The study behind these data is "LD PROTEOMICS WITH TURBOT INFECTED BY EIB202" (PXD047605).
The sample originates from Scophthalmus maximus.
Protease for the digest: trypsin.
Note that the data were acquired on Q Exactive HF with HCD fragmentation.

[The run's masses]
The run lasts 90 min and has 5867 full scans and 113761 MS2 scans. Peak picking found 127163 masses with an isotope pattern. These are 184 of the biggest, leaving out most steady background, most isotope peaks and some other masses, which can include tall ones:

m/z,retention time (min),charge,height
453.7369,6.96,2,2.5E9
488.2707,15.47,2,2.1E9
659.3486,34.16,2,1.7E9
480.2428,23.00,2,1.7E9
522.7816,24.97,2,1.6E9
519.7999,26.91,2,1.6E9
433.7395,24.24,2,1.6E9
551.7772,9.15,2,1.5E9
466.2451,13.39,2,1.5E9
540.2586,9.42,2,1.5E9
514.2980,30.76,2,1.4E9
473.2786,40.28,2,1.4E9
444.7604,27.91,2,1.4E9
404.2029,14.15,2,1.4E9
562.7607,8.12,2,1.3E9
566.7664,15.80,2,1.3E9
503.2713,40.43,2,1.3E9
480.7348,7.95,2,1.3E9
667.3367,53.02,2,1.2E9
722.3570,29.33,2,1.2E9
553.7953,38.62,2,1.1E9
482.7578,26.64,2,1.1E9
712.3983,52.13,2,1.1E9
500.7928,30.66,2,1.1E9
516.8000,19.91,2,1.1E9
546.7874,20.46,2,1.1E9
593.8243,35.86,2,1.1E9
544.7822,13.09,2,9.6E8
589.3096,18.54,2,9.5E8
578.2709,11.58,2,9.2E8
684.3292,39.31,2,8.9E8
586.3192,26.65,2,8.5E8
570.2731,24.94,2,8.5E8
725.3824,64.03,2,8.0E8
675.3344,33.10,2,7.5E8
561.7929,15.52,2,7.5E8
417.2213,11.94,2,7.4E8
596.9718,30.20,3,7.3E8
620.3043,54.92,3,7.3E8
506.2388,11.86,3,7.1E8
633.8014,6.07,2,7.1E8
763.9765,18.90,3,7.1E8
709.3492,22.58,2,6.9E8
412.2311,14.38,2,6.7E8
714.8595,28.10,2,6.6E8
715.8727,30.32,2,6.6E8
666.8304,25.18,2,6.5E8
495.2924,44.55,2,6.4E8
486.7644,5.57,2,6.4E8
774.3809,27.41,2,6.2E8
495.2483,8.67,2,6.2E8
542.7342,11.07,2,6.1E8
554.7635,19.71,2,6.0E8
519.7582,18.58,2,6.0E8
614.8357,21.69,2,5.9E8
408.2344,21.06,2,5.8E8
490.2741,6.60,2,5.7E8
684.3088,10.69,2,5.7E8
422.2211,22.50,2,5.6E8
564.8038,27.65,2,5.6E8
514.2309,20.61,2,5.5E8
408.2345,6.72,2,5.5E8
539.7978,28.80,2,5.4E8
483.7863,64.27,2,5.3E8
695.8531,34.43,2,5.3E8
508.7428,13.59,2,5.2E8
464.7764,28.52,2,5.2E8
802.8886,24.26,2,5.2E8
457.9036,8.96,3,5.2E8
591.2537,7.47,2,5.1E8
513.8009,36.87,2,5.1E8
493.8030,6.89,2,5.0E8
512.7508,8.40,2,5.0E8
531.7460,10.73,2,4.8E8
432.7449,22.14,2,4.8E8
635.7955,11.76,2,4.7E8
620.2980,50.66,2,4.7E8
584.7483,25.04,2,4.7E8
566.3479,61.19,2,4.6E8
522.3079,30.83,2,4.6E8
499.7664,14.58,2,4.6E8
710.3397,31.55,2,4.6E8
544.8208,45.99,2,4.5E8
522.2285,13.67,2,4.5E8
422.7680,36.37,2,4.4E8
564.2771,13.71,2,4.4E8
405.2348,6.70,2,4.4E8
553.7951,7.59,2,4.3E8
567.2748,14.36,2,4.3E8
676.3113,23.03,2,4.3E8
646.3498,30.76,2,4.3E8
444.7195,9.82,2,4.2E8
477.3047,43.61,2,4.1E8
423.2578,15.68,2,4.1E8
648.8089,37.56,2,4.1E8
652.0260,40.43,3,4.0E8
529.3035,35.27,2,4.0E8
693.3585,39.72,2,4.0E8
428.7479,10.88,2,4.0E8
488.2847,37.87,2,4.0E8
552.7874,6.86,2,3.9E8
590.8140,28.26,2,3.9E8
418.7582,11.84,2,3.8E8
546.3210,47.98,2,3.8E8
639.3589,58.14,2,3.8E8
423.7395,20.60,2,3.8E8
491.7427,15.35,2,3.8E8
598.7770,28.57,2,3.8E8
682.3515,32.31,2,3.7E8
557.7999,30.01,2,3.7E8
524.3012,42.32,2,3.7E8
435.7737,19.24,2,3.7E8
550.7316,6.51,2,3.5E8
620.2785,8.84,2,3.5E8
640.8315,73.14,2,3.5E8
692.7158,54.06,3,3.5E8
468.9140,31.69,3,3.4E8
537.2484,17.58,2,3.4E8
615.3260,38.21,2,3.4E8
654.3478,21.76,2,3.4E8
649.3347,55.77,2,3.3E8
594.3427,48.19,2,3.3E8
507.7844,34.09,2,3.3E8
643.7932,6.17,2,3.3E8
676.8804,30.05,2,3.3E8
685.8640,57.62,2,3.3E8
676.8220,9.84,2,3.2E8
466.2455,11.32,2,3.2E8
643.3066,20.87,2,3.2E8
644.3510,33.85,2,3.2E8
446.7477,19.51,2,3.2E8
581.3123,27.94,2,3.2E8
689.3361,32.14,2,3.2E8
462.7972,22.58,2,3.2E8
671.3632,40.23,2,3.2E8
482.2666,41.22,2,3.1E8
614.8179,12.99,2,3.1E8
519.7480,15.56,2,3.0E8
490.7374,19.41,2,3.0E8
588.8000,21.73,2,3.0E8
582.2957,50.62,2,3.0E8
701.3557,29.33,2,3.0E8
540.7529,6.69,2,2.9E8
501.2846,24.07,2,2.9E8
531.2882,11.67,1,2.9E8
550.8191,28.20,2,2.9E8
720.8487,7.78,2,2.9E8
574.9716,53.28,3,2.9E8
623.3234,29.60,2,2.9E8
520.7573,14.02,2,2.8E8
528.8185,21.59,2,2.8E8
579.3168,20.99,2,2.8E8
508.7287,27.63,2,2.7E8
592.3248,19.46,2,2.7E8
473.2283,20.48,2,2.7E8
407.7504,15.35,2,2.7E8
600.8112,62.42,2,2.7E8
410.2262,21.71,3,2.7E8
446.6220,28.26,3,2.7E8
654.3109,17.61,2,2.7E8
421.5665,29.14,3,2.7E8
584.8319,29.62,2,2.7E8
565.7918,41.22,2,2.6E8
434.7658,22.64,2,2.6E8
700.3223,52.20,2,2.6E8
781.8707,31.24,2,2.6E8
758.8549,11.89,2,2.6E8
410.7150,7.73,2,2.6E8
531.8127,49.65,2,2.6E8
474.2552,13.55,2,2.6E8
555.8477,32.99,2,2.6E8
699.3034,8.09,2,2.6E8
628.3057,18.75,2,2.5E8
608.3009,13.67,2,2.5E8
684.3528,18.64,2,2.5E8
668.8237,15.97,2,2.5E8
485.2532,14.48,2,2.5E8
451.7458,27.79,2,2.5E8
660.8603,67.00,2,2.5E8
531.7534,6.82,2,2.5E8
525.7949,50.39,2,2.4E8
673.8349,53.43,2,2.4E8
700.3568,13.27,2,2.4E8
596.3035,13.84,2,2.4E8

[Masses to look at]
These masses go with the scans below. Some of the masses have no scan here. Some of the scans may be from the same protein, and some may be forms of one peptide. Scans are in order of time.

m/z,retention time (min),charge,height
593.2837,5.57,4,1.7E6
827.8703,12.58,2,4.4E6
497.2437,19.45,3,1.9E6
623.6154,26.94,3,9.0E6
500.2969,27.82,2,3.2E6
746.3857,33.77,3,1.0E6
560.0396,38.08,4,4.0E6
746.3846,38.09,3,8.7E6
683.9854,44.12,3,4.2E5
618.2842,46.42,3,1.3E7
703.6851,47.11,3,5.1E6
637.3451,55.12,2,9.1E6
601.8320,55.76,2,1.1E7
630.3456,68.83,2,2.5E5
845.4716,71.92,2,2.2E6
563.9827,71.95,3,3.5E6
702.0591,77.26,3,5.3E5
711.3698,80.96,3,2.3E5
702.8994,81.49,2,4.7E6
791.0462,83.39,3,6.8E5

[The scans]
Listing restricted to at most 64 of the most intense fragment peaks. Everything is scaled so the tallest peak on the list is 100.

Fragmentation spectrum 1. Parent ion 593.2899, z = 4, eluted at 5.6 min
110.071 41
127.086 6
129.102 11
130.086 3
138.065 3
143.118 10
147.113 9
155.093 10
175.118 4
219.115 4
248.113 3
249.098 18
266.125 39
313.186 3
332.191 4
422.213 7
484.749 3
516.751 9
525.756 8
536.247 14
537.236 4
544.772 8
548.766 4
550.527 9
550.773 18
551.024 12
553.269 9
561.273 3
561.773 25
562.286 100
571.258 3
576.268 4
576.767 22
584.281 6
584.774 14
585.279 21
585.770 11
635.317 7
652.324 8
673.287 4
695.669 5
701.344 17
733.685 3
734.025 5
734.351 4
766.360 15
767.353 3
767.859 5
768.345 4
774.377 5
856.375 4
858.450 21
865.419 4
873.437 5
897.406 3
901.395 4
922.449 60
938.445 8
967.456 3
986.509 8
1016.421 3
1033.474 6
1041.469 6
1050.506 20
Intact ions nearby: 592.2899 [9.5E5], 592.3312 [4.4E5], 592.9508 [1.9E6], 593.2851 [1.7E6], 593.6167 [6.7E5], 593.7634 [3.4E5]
Proposed peptide: GGGPPANNNARPPSSVSSGPDHAAR (prob. 0.90)
Protein: Uncharacterized protein (F2P81_005579, A0A6A4T6Z9)
Peak annotations:
  175.12 y1
  897.41 y9
  585.77 y12^2
  967.46 y19^2
  701.34 y21^3
  733.69 y22^3
  219.12 y4-NH3^2
  576.77 y12-H2O^2
  110.07 imm(H)
  734.03 y22^3+i

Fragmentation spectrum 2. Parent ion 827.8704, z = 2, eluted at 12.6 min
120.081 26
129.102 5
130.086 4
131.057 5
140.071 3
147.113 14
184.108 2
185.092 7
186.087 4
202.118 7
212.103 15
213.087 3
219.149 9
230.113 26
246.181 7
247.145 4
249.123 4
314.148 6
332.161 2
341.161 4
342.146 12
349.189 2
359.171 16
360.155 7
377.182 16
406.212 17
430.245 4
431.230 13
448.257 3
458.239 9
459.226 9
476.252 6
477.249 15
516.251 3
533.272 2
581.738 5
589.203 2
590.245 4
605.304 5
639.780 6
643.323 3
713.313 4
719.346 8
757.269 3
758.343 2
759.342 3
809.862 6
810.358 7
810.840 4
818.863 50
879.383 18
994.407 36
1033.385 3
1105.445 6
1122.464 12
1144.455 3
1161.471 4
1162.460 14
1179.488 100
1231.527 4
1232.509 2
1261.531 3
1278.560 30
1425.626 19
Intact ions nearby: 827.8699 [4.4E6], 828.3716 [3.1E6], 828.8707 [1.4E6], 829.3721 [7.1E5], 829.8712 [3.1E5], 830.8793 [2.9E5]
Proposed peptide: QTFVGQDC[+57.0215]NQAC[+57.0215]VK (prob. 0.99)
Protein: Uncharacterized protein (F2P81_005579, A0A6A4T6Z9)
Peak annotations:
  147.11 y1
  246.18 y2
  406.21 y3
  477.25 y4
  605.30 y5
  719.35 y6
  879.38 y7
  994.41 y8
  1122.46 y9
  1179.49 y10
  590.25 y10^2
  1278.56 y11
  639.78 y11^2
  1425.63 y12
  713.31 y12^2
  230.11 b2
  377.18 b3
  476.25 b4
  533.27 b5
  129.10 y1-H2O
  130.09 y1-NH3
  1105.45 y9-NH3
  1162.46 y10-NH3
  581.74 y10-NH3^2
  1261.53 y11-NH3
  212.10 b2-H2O
  213.09 b2-NH3
  359.17 b3-H2O
  360.16 b3-NH3
  458.24 b4-H2O
  459.23 b4-NH3
  516.25 b5-NH3
  643.32 b6-H2O
  758.34 b7-H2O
  1161.47 b10-NH3
  1231.53 b11-H2O
  1232.51 b11-NH3
  202.12 a2
  349.19 a3
  448.26 a4
  818.86 precursor-H2O^2
  186.09 internal GQ
  219.15 internal FV-CO
  247.15 internal FV
  249.12 internal TF
  314.15 internal NQA
  120.08 imm(F)

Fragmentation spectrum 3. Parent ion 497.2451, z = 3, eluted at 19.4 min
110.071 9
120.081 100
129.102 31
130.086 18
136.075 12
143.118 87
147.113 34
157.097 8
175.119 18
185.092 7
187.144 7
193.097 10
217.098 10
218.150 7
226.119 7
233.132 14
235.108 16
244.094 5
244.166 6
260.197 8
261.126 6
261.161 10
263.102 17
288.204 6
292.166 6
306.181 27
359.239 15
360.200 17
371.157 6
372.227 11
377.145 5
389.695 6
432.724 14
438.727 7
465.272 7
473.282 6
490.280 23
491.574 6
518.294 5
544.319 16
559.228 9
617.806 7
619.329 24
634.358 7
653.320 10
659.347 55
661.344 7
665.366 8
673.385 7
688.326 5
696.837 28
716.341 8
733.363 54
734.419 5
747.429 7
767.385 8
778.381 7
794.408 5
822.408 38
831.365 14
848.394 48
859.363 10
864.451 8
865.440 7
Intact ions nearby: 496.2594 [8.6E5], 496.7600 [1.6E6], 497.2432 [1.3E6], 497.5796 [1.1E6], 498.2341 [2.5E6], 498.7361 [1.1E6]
Proposed peptide: no confident match
Several fragments fit a peptide of similar m/z: FDNEMAIR, 2+, precursor 498.23. Ions: y1 175.12, b2 263.10, y2 288.20, y3 359.24, b3 377.15, y4 490.28, y6 733.36, y7 848.39

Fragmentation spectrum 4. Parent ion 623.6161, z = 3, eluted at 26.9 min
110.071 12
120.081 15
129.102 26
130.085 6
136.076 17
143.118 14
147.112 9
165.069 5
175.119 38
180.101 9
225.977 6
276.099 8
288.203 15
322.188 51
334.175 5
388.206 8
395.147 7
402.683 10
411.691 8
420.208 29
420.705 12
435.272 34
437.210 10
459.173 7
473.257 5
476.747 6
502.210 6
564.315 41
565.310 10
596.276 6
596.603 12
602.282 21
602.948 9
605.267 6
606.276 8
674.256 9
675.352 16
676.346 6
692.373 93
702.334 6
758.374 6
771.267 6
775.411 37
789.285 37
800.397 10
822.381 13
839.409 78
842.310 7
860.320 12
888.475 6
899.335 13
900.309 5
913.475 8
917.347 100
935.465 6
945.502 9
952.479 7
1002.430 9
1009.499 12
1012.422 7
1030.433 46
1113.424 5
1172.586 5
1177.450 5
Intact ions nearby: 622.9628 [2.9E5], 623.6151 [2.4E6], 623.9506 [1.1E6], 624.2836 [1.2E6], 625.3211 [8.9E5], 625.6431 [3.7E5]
Proposed peptide: KEEDGDDAGLM[+15.9949]QEFIR (prob. 0.99)
Protein: Uncharacterized protein (F2P81_005579, A0A6A4T6Z9)
Peak annotations:
  175.12 y1
  288.20 y2
  435.27 y3
  564.32 y4
  692.37 y5
  839.41 y6
  420.21 y6^2
  952.48 y7
  476.75 y7^2
  1009.50 y8
  502.21 b4
  674.26 b6
  789.29 b7
  395.15 b7^2
  860.32 b8
  917.35 b9
  459.17 b9^2
  1030.43 b10
  1177.45 b11
  675.35 y5-NH3
  775.41 y6-CH4SO
  822.38 y6-NH3
  388.21 y6-CH4SO^2
  411.69 y6-NH3^2
  935.47 y7-NH3
  771.27 b7-H2O
  842.31 b8-H2O
  899.34 b9-H2O
  900.31 b9-NH3
  1012.42 b10-H2O
  1002.43 a10
  602.28 precursor-CH4SO^3
  276.10 internal M[+15.9949]Q
  120.08 imm(F)

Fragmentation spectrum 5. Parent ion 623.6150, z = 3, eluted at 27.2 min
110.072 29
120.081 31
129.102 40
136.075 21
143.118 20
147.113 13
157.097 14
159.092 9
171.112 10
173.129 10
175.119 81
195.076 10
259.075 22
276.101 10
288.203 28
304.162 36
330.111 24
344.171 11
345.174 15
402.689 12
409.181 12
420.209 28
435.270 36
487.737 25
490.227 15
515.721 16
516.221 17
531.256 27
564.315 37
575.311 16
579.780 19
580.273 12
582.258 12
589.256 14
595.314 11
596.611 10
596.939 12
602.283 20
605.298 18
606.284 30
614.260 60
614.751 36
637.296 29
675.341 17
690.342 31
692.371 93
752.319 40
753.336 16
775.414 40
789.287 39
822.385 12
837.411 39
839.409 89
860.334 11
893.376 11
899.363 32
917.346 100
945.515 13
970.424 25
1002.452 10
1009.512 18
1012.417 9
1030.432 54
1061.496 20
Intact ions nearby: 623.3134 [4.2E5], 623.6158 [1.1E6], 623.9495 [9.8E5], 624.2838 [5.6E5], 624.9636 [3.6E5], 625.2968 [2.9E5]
Same precursor as scan 4 and at about the same time. The peaks in common include scan 4's y1, y2, y3, y4, y5, y6, y6^2 and y8.
Proposed peptide: KEEDGDDAGLM[+15.9949]QEFIR (prob. 0.99)
Protein: Uncharacterized protein (F2P81_005579, A0A6A4T6Z9)
Peak annotations:
  175.12 y1
  288.20 y2
  435.27 y3
  564.32 y4
  692.37 y5
  839.41 y6
  420.21 y6^2
  1009.51 y8
  789.29 b7
  860.33 b8
  917.35 b9
  1030.43 b10
  515.72 b10^2
  675.34 y5-NH3
  775.41 y6-CH4SO
  822.39 y6-NH3
  945.52 y8-CH4SO
  1012.42 b10-H2O
  602.28 precursor-CH4SO^3
  143.12 internal GL-CO
  171.11 internal GL
  120.08 imm(F)
  516.22 b10^2+i
Likely co-fragmented peptide: QM[+15.9949]AFDFADER, 2+, precursor 623.26. Ions: b2 276.10, y2 304.16, y4 490.23, y5 637.30, y6 752.32, y8 970.42

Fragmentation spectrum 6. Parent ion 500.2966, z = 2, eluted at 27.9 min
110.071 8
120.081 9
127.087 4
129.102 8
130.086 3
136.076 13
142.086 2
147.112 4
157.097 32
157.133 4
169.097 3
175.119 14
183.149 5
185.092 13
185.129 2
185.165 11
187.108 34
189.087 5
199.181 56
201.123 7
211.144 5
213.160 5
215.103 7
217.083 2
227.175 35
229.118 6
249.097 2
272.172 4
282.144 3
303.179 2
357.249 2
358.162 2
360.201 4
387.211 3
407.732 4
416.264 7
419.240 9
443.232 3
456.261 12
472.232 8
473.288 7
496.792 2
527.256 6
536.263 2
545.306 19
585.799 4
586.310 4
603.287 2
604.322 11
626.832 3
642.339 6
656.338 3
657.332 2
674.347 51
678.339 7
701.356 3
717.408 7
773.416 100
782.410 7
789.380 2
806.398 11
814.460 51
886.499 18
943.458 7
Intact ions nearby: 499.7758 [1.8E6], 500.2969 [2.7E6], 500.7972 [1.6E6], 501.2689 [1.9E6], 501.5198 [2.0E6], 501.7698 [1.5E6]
Proposed peptide: LLVEEIQR (prob. 0.85); else LLVEELQR (prob. 0.10)
The sequence fits with Ile and with Leu.
Protein: Dynamin-binding protein (SMAX5B_011360, A0A2U9BN31)
Peak annotations under the best match:
  175.12 y1
  303.18 y2
  416.26 y3
  545.31 y4
  674.35 y5
  773.42 y6
  387.21 y6^2
  886.50 y7
  227.18 b2
  656.34 y5-H2O
  199.18 a2
  185.17 internal LV-CO
  201.12 internal VE-CO
  213.16 internal LV
  229.12 internal VE
  358.16 internal VEE
Likely co-fragmented peptide: SPPLMIAGGR, 2+, precursor 499.78. Ions: b2 185.09, b3 282.14, y4 360.20, y6 604.32, y7 717.41, y8 814.46

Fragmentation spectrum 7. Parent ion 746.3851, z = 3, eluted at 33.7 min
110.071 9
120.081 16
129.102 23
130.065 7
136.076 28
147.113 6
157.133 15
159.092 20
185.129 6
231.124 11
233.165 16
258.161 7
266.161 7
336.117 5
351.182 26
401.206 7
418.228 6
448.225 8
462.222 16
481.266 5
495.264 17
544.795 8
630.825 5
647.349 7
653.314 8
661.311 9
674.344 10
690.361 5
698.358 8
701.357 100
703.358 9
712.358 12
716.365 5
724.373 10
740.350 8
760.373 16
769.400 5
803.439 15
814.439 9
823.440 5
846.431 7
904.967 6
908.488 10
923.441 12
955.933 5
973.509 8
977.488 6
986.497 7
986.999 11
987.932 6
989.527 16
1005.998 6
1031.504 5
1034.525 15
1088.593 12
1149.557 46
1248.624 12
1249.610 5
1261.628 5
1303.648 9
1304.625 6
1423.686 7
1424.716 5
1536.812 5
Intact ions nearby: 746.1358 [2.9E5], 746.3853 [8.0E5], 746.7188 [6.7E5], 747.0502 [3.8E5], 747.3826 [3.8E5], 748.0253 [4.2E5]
Proposed peptide: KHPPETIWVDGYIPQTEAR (prob. 0.99)
Protein: Uncharacterized protein (F2P81_005579, A0A6A4T6Z9)
Peak annotations:
  701.36 y6
  351.18 y6^2
  814.44 y7
  977.49 y8
  1034.53 y9
  1149.56 y10
  1248.62 y11
  986.50 y17^2
  266.16 b2
  690.36 b6
  803.44 b7
  989.53 b8
  495.26 b8^2
  1088.59 b9
  544.80 b9^2
  630.83 b11^2
  1423.69 b12
  712.36 b12^2
  1536.81 b13
  703.36 b12-H2O^2
  760.37 b13-NH3^2
  336.12 internal DGY
  110.07 imm(H)
  136.08 imm(Y)
  159.09 imm(W)
  987.00 y17^2+i

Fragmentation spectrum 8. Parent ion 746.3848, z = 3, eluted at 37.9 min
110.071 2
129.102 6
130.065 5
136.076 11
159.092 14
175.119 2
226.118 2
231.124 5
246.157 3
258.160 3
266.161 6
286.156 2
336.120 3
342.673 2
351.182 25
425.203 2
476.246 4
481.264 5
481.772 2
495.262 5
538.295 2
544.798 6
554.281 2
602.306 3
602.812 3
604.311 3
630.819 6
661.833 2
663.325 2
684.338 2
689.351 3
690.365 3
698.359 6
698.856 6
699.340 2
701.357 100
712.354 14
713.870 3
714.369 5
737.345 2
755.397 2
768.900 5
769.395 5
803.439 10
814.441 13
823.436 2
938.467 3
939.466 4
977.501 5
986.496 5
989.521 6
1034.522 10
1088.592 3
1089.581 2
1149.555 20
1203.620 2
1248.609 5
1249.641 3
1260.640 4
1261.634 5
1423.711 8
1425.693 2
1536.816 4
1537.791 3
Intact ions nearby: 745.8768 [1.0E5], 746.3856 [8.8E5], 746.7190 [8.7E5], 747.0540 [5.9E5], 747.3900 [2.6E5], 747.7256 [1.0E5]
The same precursor as scan 7, but 4 min later. Recurring here: scan 7's y6, y6^2, y7, y8, y9, y10, y11 and y17^2.
Proposed peptide: KHPPETIWVDGYIPQTEAR (prob. 0.99)
Protein: Uncharacterized protein (F2P81_005579, A0A6A4T6Z9)
Peak annotations:
  175.12 y1
  246.16 y2
  476.25 y4
  604.31 y5
  701.36 y6
  351.18 y6^2
  814.44 y7
  977.50 y8
  1034.52 y9
  1149.56 y10
  1248.61 y11
  986.50 y17^2
  266.16 b2
  690.37 b6
  803.44 b7
  989.52 b8
  495.26 b8^2
  1088.59 b9
  544.80 b9^2
  1203.62 b10
  602.31 b10^2
  1260.64 b11
  630.82 b11^2
  1423.71 b12
  712.35 b12^2
  768.90 b13^2
  684.34 y6-NH3
  342.67 y6-NH3^2
  286.16 b5-H2O^2
  226.12 internal PQ
  336.12 internal DGY
  425.20 internal PPET
  110.07 imm(H)
  136.08 imm(Y)
  159.09 imm(W)
  602.81 b10^2+i
  769.40 b13^2+i
  1261.63 b11+i

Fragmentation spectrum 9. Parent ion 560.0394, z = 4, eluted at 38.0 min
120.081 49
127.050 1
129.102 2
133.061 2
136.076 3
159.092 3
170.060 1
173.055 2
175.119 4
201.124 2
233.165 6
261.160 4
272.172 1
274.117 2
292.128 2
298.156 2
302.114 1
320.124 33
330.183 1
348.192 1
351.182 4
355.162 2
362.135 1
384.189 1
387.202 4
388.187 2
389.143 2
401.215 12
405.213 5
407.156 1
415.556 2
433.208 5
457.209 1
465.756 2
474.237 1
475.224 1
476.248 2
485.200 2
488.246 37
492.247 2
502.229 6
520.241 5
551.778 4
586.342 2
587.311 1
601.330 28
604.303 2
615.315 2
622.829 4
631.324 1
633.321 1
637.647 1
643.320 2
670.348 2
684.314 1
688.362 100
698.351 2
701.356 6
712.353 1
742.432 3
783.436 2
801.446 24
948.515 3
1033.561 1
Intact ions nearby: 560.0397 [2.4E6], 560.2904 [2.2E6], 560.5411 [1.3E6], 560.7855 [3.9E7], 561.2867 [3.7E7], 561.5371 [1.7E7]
Same neutral mass as scan 8, in a different charge state and at about the same time. Shared peaks include that scan's b12^2, y1, y4, y5, y6 and y6^2.
Proposed peptide: KHPPETIWVDGYIPQTEAR (prob. 0.90)
Protein: Uncharacterized protein (F2P81_005579, A0A6A4T6Z9)
Peak annotations:
  175.12 y1
  476.25 y4
  604.30 y5
  701.36 y6
  351.18 y6^2
  712.35 b12^2
  136.08 imm(Y)
  159.09 imm(W)
Likely co-fragmented peptide: GDFLSISPER, 2+, precursor 560.78. Ions: b2 173.06, b3 320.12, y3 401.22, b4 433.21, y4 488.25, b5 520.24, y5 601.33, b6 633.32, y6 688.36, y7 801.45, y8 948.52

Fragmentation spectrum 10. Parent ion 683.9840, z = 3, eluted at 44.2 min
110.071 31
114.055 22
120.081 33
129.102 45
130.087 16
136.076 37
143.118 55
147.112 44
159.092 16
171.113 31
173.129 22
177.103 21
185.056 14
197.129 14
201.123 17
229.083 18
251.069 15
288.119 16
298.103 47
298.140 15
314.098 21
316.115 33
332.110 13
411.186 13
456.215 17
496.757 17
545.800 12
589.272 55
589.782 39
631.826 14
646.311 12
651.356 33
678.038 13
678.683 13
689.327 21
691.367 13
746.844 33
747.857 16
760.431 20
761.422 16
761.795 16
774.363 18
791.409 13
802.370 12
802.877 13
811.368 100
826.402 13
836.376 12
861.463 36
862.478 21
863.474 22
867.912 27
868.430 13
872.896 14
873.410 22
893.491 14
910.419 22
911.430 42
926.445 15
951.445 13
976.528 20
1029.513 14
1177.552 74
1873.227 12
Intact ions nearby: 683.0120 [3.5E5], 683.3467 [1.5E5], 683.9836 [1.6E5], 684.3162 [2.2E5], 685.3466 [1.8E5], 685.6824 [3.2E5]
Proposed peptide: [+42.0106]-ADSLEDSLPEEERDFQK (prob. 0.90)
Protein: Uncharacterized protein (F2P81_005579, A0A6A4T6Z9)
Peak annotations:
  147.11 y1
  951.45 y7
  1177.55 y9
  589.27 y9^2
  689.33 y11^2
  746.84 y12^2
  811.37 y13^2
  867.91 y14^2
  911.43 y15^2
  114.06 b1
  229.08 b2
  316.12 b3
  129.10 y1-H2O
  130.09 y1-NH3
  802.37 y13-H2O^2
  298.10 b3-H2O
  411.19 b4-H2O
  288.12 a3
  173.13 internal SL-CO
  201.12 internal SL
  314.10 internal EDS-H2O
  332.11 internal EDS
  120.08 imm(F)
  802.88 y13-H2O^2+i

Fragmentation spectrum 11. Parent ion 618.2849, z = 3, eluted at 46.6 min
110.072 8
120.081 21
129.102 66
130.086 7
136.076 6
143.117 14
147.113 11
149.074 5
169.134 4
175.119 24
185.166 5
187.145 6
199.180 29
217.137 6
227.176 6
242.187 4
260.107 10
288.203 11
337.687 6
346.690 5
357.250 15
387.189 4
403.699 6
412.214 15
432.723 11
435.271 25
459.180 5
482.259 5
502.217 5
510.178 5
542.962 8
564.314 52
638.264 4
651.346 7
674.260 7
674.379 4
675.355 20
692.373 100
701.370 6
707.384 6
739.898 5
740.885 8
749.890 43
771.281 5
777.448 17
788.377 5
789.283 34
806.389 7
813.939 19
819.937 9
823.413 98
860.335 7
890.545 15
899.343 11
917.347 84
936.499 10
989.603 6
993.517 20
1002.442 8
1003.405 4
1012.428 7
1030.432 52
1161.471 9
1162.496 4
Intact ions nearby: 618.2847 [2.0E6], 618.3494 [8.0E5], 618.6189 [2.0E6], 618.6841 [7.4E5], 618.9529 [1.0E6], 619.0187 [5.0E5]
Compared with scan 5, the neutral mass is about 15.99 Da lighter. Recurring here: scan 5's b7, b9, b10, y1, y2, y3, y4 and y5. Shifted by that mass, divided by the ion's charge: that scan's y6 to 823.41, y6^2 to 412.21, y8 to 993.52.
Proposed peptide: KEEDGDDAGLMQEFIR (prob. 0.99)
Protein: Uncharacterized protein (F2P81_005579, A0A6A4T6Z9)
Peak annotations:
  175.12 y1
  288.20 y2
  435.27 y3
  564.31 y4
  692.37 y5
  346.69 y5^2
  823.41 y6
  412.21 y6^2
  936.50 y7
  993.52 y8
  387.19 b3
  502.22 b4
  674.26 b6
  789.28 b7
  917.35 b9
  459.18 b9^2
  1030.43 b10
  1161.47 b11
  337.69 y5-H2O^2
  806.39 y6-NH3
  403.70 y6-NH3^2
  771.28 b7-H2O
  899.34 b9-H2O
  1012.43 b10-H2O
  1002.44 a10
  260.11 internal MQ
  120.08 imm(F)

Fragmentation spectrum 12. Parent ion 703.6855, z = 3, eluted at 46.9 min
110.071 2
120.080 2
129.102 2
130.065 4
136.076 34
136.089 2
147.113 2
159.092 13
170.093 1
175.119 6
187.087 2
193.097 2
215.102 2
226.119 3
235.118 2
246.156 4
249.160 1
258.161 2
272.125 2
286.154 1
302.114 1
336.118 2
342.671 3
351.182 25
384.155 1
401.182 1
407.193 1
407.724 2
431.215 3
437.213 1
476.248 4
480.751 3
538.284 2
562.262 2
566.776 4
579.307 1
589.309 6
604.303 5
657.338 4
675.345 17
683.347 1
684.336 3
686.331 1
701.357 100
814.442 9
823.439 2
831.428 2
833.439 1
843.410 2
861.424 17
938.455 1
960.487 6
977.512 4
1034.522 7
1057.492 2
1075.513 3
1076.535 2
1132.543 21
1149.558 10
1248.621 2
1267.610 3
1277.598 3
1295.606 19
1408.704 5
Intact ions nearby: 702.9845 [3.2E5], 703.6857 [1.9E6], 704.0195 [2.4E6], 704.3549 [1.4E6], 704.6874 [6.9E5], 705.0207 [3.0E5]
Relative to scan 9, the neutral mass is about 128.09 Da lighter. Shared peaks include that scan's y1, y4, y5, y6 and y6^2.
Proposed peptide: HPPETIWVDGYIPQTEAR (prob. 0.99)
Protein: Uncharacterized protein (F2P81_005579, A0A6A4T6Z9)
Peak annotations:
  175.12 y1
  246.16 y2
  476.25 y4
  604.30 y5
  701.36 y6
  351.18 y6^2
  814.44 y7
  407.72 y7^2
  977.51 y8
  1034.52 y9
  1149.56 y10
  1248.62 y11
  235.12 b2
  562.26 b5
  675.35 b6
  861.42 b7
  431.22 b7^2
  960.49 b8
  480.75 b8^2
  1075.51 b9
  1132.54 b10
  566.78 b10^2
  1295.61 b11
  1408.70 b12
  683.35 y6-H2O
  684.34 y6-NH3
  342.67 y6-NH3^2
  657.34 b6-H2O
  843.41 b7-H2O
  1277.60 b11-H2O
  1267.61 a11
  215.10 internal VD
  226.12 internal PQ
  258.16 internal WV-CO
  272.13 internal VDG
  286.15 internal WV
  336.12 internal DGY
  401.18 internal WVD
  538.28 internal PPETI
  110.07 imm(H)
  136.08 imm(Y)
  159.09 imm(W)

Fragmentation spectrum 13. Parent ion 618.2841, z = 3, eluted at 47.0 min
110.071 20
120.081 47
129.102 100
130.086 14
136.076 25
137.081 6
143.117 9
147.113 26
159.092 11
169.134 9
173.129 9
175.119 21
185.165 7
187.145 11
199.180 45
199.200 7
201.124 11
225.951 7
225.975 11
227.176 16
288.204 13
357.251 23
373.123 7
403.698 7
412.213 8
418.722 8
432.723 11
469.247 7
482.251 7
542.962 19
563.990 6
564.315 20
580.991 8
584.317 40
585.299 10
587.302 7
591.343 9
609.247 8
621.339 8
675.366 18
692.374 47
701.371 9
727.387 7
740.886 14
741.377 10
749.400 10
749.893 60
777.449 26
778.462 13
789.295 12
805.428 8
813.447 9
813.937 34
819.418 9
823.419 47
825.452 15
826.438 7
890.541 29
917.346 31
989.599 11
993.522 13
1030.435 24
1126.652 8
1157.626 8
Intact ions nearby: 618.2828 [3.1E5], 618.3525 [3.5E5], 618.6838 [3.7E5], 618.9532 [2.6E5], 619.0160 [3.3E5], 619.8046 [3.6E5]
Same precursor as scan 11 and at about the same time. Shared peaks include scan 11's b10, y1, y2, y4, y5, y6, y6^2 and y8.
Proposed peptide: KEEDGDDAGLMQEFIR (prob. 0.99)
Protein: Uncharacterized protein (F2P81_005579, A0A6A4T6Z9)
Peak annotations:
  175.12 y1
  288.20 y2
  564.32 y4
  692.37 y5
  823.42 y6
  412.21 y6^2
  993.52 y8
  789.30 b7
  917.35 b9
  1030.44 b10
  403.70 y6-NH3^2
  120.08 imm(F)

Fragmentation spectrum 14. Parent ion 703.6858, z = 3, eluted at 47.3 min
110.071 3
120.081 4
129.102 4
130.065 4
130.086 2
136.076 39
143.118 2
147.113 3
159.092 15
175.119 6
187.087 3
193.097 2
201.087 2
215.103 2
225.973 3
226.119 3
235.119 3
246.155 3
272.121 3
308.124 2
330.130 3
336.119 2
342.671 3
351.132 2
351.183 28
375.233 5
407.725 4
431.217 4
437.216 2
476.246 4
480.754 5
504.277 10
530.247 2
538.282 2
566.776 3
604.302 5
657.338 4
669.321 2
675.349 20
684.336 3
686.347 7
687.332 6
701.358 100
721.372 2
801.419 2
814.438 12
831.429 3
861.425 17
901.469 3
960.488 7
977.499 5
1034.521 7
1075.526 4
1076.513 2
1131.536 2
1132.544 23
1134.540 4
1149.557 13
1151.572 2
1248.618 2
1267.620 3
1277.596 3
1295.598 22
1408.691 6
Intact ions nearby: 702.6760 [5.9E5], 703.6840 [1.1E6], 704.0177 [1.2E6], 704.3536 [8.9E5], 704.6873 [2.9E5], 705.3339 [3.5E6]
Same precursor as scan 12 and at about the same time. Recurring here: that scan's y6, y6^2, y7, y7^2, y8, y9, y10 and y11.
Proposed peptide: HPPETIWVDGYIPQTEAR (prob. 0.99)
Protein: Uncharacterized protein (F2P81_005579, A0A6A4T6Z9)
Peak annotations:
  175.12 y1
  246.16 y2
  476.25 y4
  604.30 y5
  701.36 y6
  351.18 y6^2
  814.44 y7
  407.73 y7^2
  977.50 y8
  1034.52 y9
  1149.56 y10
  1248.62 y11
  235.12 b2
  675.35 b6
  861.43 b7
  431.22 b7^2
  960.49 b8
  480.75 b8^2
  1075.53 b9
  1132.54 b10
  566.78 b10^2
  1295.60 b11
  1408.69 b12
  684.34 y6-NH3
  342.67 y6-NH3^2
  1131.54 y10-H2O
  657.34 b6-H2O
  1277.60 b11-H2O
  1267.62 a11
  201.09 internal EA
  215.10 internal VD
  226.12 internal PQ
  336.12 internal DGY
  110.07 imm(H)
  136.08 imm(Y)
  159.09 imm(W)

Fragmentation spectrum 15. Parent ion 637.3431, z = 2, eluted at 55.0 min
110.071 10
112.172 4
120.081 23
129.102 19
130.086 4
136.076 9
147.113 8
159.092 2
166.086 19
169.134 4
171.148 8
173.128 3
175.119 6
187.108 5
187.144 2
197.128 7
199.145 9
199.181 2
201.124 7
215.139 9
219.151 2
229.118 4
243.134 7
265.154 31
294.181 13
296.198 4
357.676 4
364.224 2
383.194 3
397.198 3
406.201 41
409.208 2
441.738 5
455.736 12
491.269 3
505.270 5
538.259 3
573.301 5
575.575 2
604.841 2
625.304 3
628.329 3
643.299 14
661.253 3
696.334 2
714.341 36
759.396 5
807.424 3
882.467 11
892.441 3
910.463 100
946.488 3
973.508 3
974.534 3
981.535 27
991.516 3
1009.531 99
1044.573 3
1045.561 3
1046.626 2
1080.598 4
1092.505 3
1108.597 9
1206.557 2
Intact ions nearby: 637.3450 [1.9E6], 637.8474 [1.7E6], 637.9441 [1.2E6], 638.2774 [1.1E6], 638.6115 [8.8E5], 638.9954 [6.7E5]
Proposed peptide: EREIDAPVVVF (prob. 0.99)
Protein: Uncharacterized protein (F2P81_005579, A0A6A4T6Z9)
Peak annotations:
  166.09 y1
  265.15 y2
  364.22 y3
  643.30 b5
  714.34 b6
  357.68 b6^2
  406.20 b7^2
  910.46 b8
  455.74 b8^2
  1009.53 b9
  505.27 b9^2
  1108.60 b10
  696.33 b6-H2O
  397.20 b7-H2O^2
  991.52 b9-H2O
  882.47 a8
  981.54 a9
  1080.60 a10
  169.13 internal PV-CO
  171.15 internal VV-CO
  197.13 internal PV
  199.15 internal VV
  201.12 internal ID-CO
  215.14 internal EI-CO
  229.12 internal ID
  243.13 internal EI
  296.20 internal PVV
  383.19 internal DAPV
  120.08 imm(F)

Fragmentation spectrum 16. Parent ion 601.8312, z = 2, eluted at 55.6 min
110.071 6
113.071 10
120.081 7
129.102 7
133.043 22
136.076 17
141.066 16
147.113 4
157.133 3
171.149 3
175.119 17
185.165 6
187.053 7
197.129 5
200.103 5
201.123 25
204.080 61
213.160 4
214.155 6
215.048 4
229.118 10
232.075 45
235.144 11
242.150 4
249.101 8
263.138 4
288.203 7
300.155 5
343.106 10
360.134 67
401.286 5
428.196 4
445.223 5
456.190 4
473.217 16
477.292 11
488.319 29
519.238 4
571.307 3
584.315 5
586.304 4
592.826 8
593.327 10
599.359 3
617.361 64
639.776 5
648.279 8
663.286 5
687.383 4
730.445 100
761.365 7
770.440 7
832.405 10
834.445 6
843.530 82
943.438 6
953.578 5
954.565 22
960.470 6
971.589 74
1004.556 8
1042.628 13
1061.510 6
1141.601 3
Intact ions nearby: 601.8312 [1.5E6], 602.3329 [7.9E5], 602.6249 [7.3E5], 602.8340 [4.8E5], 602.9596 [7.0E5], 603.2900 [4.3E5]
Proposed peptide: C[+57.0215]AQLLESLIR (prob. 0.99)
Protein: Uncharacterized protein (F2P81_005579, A0A6A4T6Z9)
Peak annotations:
  175.12 y1
  288.20 y2
  401.29 y3
  488.32 y4
  617.36 y5
  730.45 y6
  843.53 y7
  971.59 y8
  1042.63 y9
  232.08 b2
  360.13 b3
  473.22 b4
  586.30 b5
  953.58 y8-H2O
  954.57 y8-NH3
  477.29 y8-H2O^2
  343.11 b3-NH3
  456.19 b4-NH3
  133.04 a1
  204.08 a2
  445.22 a4
  592.83 precursor-H2O^2
  200.10 internal AQ
  201.12 internal SL
  214.16 internal QL-CO
  242.15 internal QL
  593.33 precursor-H2O^2+i
Likely co-fragmented peptide: DLAMSNLTQAIEDEQK, 3+, precursor 602.62. Ions: y1 147.11, b2 229.12, b3 300.16, y4 519.24, y5 648.28, y6 761.37, y7 832.41, y9 1061.51

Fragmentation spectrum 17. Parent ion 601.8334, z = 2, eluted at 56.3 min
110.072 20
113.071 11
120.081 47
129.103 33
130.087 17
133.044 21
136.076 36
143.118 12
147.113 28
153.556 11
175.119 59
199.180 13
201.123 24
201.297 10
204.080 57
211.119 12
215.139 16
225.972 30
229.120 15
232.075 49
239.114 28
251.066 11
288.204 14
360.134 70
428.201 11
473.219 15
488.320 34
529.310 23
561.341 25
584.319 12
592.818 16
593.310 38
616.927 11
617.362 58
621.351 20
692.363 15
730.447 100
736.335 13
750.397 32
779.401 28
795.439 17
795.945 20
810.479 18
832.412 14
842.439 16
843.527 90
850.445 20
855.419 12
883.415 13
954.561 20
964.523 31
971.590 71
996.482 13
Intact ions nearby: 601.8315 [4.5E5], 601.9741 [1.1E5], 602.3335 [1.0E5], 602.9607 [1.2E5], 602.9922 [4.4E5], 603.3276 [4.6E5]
Same precursor as scan 16. The peaks in common include scan 16's b4, y1, y2, y4, y5, y6, y7 and y8.
Proposed peptide: C[+57.0215]AQLLESLIR (prob. 0.99)
Protein: Uncharacterized protein (F2P81_005579, A0A6A4T6Z9)
Peak annotations:
  175.12 y1
  288.20 y2
  488.32 y4
  617.36 y5
  730.45 y6
  843.53 y7
  971.59 y8
  232.08 b2
  360.13 b3
  473.22 b4
  954.56 y8-NH3
  133.04 a1
  204.08 a2
  201.12 internal SL

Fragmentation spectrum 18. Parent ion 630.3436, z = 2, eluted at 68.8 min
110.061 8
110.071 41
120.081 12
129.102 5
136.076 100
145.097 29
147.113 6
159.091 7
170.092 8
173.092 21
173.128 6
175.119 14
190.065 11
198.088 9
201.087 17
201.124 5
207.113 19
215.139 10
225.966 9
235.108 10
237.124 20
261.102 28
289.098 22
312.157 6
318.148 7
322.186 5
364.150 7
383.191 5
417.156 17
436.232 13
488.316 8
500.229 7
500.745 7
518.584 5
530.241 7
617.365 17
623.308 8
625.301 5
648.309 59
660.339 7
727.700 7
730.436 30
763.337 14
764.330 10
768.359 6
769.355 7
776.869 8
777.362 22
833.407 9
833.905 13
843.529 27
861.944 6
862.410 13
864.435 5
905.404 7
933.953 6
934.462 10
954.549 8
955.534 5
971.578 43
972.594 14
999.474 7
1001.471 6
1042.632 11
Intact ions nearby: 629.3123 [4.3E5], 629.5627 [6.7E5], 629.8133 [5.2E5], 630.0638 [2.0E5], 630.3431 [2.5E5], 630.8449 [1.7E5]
Compared with scan 17, this peptide measures about 57.02 Da heavier. Shared peaks include that scan's y1, y4, y5, y6, y7 and y8. Shifted by that mass: scan 17's b2 to 289.10, b3 to 417.16, b4 to 530.24.
Proposed peptide: [+57.0215]-C[+57.0215]AQLLESLIR (prob. 0.90)
Protein: Uncharacterized protein (F2P81_005579, A0A6A4T6Z9)
Peak annotations:
  175.12 y1
  488.32 y4
  617.37 y5
  730.44 y6
  843.53 y7
  971.58 y8
  1042.63 y9
  289.10 b2
  417.16 b3
  530.24 b4
  954.55 y8-NH3
  625.30 b5-H2O
  190.07 a1
  261.10 a2

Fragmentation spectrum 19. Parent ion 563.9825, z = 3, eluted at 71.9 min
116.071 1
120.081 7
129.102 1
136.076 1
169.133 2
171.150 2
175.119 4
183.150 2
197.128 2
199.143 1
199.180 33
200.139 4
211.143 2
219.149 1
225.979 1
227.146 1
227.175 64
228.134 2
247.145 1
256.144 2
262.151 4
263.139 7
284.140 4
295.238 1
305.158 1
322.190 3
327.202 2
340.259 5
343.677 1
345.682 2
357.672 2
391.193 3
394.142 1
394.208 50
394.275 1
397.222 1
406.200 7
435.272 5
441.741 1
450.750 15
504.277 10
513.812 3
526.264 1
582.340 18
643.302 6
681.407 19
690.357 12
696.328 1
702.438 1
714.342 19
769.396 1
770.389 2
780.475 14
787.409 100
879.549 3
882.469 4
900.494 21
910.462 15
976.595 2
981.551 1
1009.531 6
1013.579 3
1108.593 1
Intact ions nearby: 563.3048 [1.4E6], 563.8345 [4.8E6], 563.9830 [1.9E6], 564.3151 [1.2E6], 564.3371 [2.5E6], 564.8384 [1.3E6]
Relative to scan 15, the neutral mass is about 416.25 Da heavier. Recurring here: scan 15's b5, b6, b6^2, b7^2, b8, b9 and b10. Moved by the same mass: scan 15's y1 to 582.34 (y4 here), y2 to 681.41 (y5 here), y3 to 780.48 (y6 here).
Proposed peptide: EREIDAPVVVFIFR (prob. 0.99)
Protein: Uncharacterized protein (F2P81_005579, A0A6A4T6Z9)
Peak annotations:
  175.12 y1
  322.19 y2
  435.27 y3
  582.34 y4
  681.41 y5
  780.48 y6
  879.55 y7
  976.60 y8
  643.30 b5
  714.34 b6
  357.67 b6^2
  406.20 b7^2
  910.46 b8
  1009.53 b9
  1108.59 b10
  305.16 y2-NH3
  696.33 b6-H2O
  882.47 a8
  120.08 imm(F)
Likely co-fragmented peptide: LLLPWLESR, 2+, precursor 563.83. Ions: b2 227.18, y2 262.15, b3 340.26, y3 391.19, y4 504.28, y5 690.36, y6 787.41, y7 900.49, y8 1013.58

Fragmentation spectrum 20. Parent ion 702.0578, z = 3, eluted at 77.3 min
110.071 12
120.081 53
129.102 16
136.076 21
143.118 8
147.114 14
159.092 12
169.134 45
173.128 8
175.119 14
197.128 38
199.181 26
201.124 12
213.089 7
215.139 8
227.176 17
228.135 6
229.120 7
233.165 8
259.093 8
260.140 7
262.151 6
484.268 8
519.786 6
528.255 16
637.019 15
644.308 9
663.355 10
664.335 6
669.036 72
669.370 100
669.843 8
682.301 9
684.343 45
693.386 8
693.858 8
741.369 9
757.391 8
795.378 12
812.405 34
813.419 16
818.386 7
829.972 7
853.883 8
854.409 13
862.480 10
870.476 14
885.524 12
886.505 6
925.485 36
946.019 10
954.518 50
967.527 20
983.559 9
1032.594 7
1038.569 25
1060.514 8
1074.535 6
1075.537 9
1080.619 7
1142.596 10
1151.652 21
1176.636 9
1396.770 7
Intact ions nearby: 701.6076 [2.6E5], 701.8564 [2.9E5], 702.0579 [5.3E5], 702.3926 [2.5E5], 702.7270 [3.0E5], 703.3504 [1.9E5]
Proposed peptide: VPPSVTQMLLILQGVHESR (prob. 0.99)
Protein: Putative proline-rich protein 5-like (SMAX5B_010019, A0A2U9BYV0)
Peak annotations:
  175.12 y1
  262.15 y2
  528.26 y4
  684.34 y6
  812.41 y7
  925.49 y8
  1038.57 y9
  519.79 y9^2
  1151.65 y10
  862.48 y15^2
  954.52 y17^2
  669.04 y18^3
  197.13 b2
  795.38 y7-NH3
  169.13 a2
  644.31 internal PSVTQM
  110.07 imm(H)
  669.37 y18^3+i

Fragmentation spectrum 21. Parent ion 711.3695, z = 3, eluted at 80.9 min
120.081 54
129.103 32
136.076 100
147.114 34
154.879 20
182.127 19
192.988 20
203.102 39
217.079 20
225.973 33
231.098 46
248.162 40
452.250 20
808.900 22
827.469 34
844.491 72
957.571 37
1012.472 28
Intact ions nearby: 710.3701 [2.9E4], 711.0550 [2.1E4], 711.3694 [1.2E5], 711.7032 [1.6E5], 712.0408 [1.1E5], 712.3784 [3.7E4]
Proposed peptide: TELGSFFTEYLQNQLLTK (prob. 0.90)
Protein: Putative proline-rich protein 5-like (SMAX5B_010019, A0A2U9BYV0)
Peak annotations:
  147.11 y1
  248.16 y2
  844.49 y7
  957.57 y8
  231.10 b2
  1012.47 b9
  129.10 y1-H2O
  827.47 y7-NH3
  203.10 a2
  120.08 imm(F)
  136.08 imm(Y)

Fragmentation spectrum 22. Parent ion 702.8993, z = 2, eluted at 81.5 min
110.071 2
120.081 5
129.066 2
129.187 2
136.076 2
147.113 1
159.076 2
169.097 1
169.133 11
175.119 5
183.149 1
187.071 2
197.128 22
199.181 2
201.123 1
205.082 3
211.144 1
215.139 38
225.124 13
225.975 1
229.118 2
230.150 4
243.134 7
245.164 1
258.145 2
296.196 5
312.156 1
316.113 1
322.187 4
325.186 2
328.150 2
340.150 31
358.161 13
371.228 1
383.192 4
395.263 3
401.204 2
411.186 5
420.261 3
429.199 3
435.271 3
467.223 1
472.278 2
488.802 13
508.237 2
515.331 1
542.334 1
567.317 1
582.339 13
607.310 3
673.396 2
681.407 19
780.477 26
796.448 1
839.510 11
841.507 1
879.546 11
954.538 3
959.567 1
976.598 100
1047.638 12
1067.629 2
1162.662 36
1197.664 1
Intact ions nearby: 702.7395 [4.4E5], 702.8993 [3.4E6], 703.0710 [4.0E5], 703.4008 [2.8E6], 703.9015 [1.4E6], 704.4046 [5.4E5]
Relative to scan 19, the neutral mass is about 285.14 Da lighter. The peaks in common include scan 19's y1, y2, y3, y4, y5, y6, y7 and y8. Shifted by that mass: scan 19's b5 to 358.16 (b3 here), b6 to 429.20 (b4 here).
Proposed peptide: EIDAPVVVFIFR (prob. 0.99)
Protein: Uncharacterized protein (F2P81_005579, A0A6A4T6Z9)
Peak annotations:
  175.12 y1
  322.19 y2
  435.27 y3
  582.34 y4
  681.41 y5
  780.48 y6
  879.55 y7
  976.60 y8
  488.80 y8^2
  1047.64 y9
  1162.66 y10
  243.13 b2
  358.16 b3
  429.20 b4
  959.57 y8-NH3
  225.12 b2-H2O
  340.15 b3-H2O
  411.19 b4-H2O
  508.24 b5-H2O
  607.31 b6-H2O
  215.14 a2
  401.20 a4
  159.08 internal DA-CO
  169.10 internal AP
  169.13 internal PV-CO
  187.07 internal DA
  197.13 internal PV
  201.12 internal ID-CO
  229.12 internal ID
  296.20 internal PVV
  383.19 internal DAPV
  395.26 internal PVVV
  542.33 internal PVVVF
  120.08 imm(F)

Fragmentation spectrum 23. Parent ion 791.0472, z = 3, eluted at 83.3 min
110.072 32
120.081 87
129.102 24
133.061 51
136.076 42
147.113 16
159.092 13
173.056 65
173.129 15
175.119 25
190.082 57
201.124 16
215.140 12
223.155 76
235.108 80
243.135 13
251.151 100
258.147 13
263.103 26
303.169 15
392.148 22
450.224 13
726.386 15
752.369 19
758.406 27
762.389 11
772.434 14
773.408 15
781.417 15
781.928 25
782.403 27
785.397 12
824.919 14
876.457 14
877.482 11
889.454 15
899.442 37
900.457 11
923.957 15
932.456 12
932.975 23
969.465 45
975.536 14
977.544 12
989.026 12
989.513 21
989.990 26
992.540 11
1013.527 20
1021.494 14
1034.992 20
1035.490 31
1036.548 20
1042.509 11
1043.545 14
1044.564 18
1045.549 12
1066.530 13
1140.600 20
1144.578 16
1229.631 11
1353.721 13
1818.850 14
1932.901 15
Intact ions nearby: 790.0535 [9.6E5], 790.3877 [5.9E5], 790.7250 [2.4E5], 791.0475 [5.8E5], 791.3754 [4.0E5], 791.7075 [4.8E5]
Proposed peptide: unknown

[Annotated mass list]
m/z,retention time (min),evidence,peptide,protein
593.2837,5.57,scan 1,GGGPPANNNARPPSSVSSGPDHAAR,Uncharacterized protein (A0A6A4T6Z9)
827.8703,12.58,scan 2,QTFVGQDC[+57.0215]NQAC[+57.0215]VK,Uncharacterized protein (A0A6A4T6Z9)
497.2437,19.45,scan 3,unlabelled,-
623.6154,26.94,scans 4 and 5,KEEDGDDAGLM[+15.9949]QEFIR,Uncharacterized protein (A0A6A4T6Z9)
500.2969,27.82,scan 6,LLVEEIQR,Dynamin-binding protein (A0A2U9BN31)
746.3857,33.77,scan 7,KHPPETIWVDGYIPQTEAR,Uncharacterized protein (A0A6A4T6Z9)
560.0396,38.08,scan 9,KHPPETIWVDGYIPQTEAR,Uncharacterized protein (A0A6A4T6Z9)
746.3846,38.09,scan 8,KHPPETIWVDGYIPQTEAR,Uncharacterized protein (A0A6A4T6Z9)
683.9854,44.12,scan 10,[+42.0106]-ADSLEDSLPEEERDFQK,Uncharacterized protein (A0A6A4T6Z9)
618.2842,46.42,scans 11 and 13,KEEDGDDAGLMQEFIR,Uncharacterized protein (A0A6A4T6Z9)
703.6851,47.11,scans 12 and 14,HPPETIWVDGYIPQTEAR,Uncharacterized protein (A0A6A4T6Z9)
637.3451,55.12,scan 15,EREIDAPVVVF,Uncharacterized protein (A0A6A4T6Z9)
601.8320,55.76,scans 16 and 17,C[+57.0215]AQLLESLIR,Uncharacterized protein (A0A6A4T6Z9)
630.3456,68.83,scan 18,[+57.0215]-C[+57.0215]AQLLESLIR,Uncharacterized protein (A0A6A4T6Z9)
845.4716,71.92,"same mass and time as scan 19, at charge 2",EREIDAPVVVFIFR,Uncharacterized protein (A0A6A4T6Z9)
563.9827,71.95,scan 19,EREIDAPVVVFIFR,Uncharacterized protein (A0A6A4T6Z9)
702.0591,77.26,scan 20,VPPSVTQMLLILQGVHESR,Putative proline-rich protein 5-like (A0A2U9BYV0)
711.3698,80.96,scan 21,TELGSFFTEYLQNQLLTK,Putative proline-rich protein 5-like (A0A2U9BYV0)
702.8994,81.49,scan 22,EIDAPVVVFIFR,Uncharacterized protein (A0A6A4T6Z9)
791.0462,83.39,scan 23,unlabelled,-

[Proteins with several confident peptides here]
- Scans 1, 2, 4, 5, 7, 8, 9, 10, 11, 12, 13, 14, 15, 16, 17, 18, 19 and 22: 10 peptides of Uncharacterized protein (F2P81_005579, A0A6A4T6Z9). These scans cover residues 2-18, 39-54, 59-83, 156-183, 219-228 and 233-251 of its 350 residues.
- Scans 20 and 21: 2 peptides of Putative proline-rich protein 5-like (SMAX5B_010019, A0A2U9BYV0). These scans cover residues 76-93 and 172-190 of its 418 residues.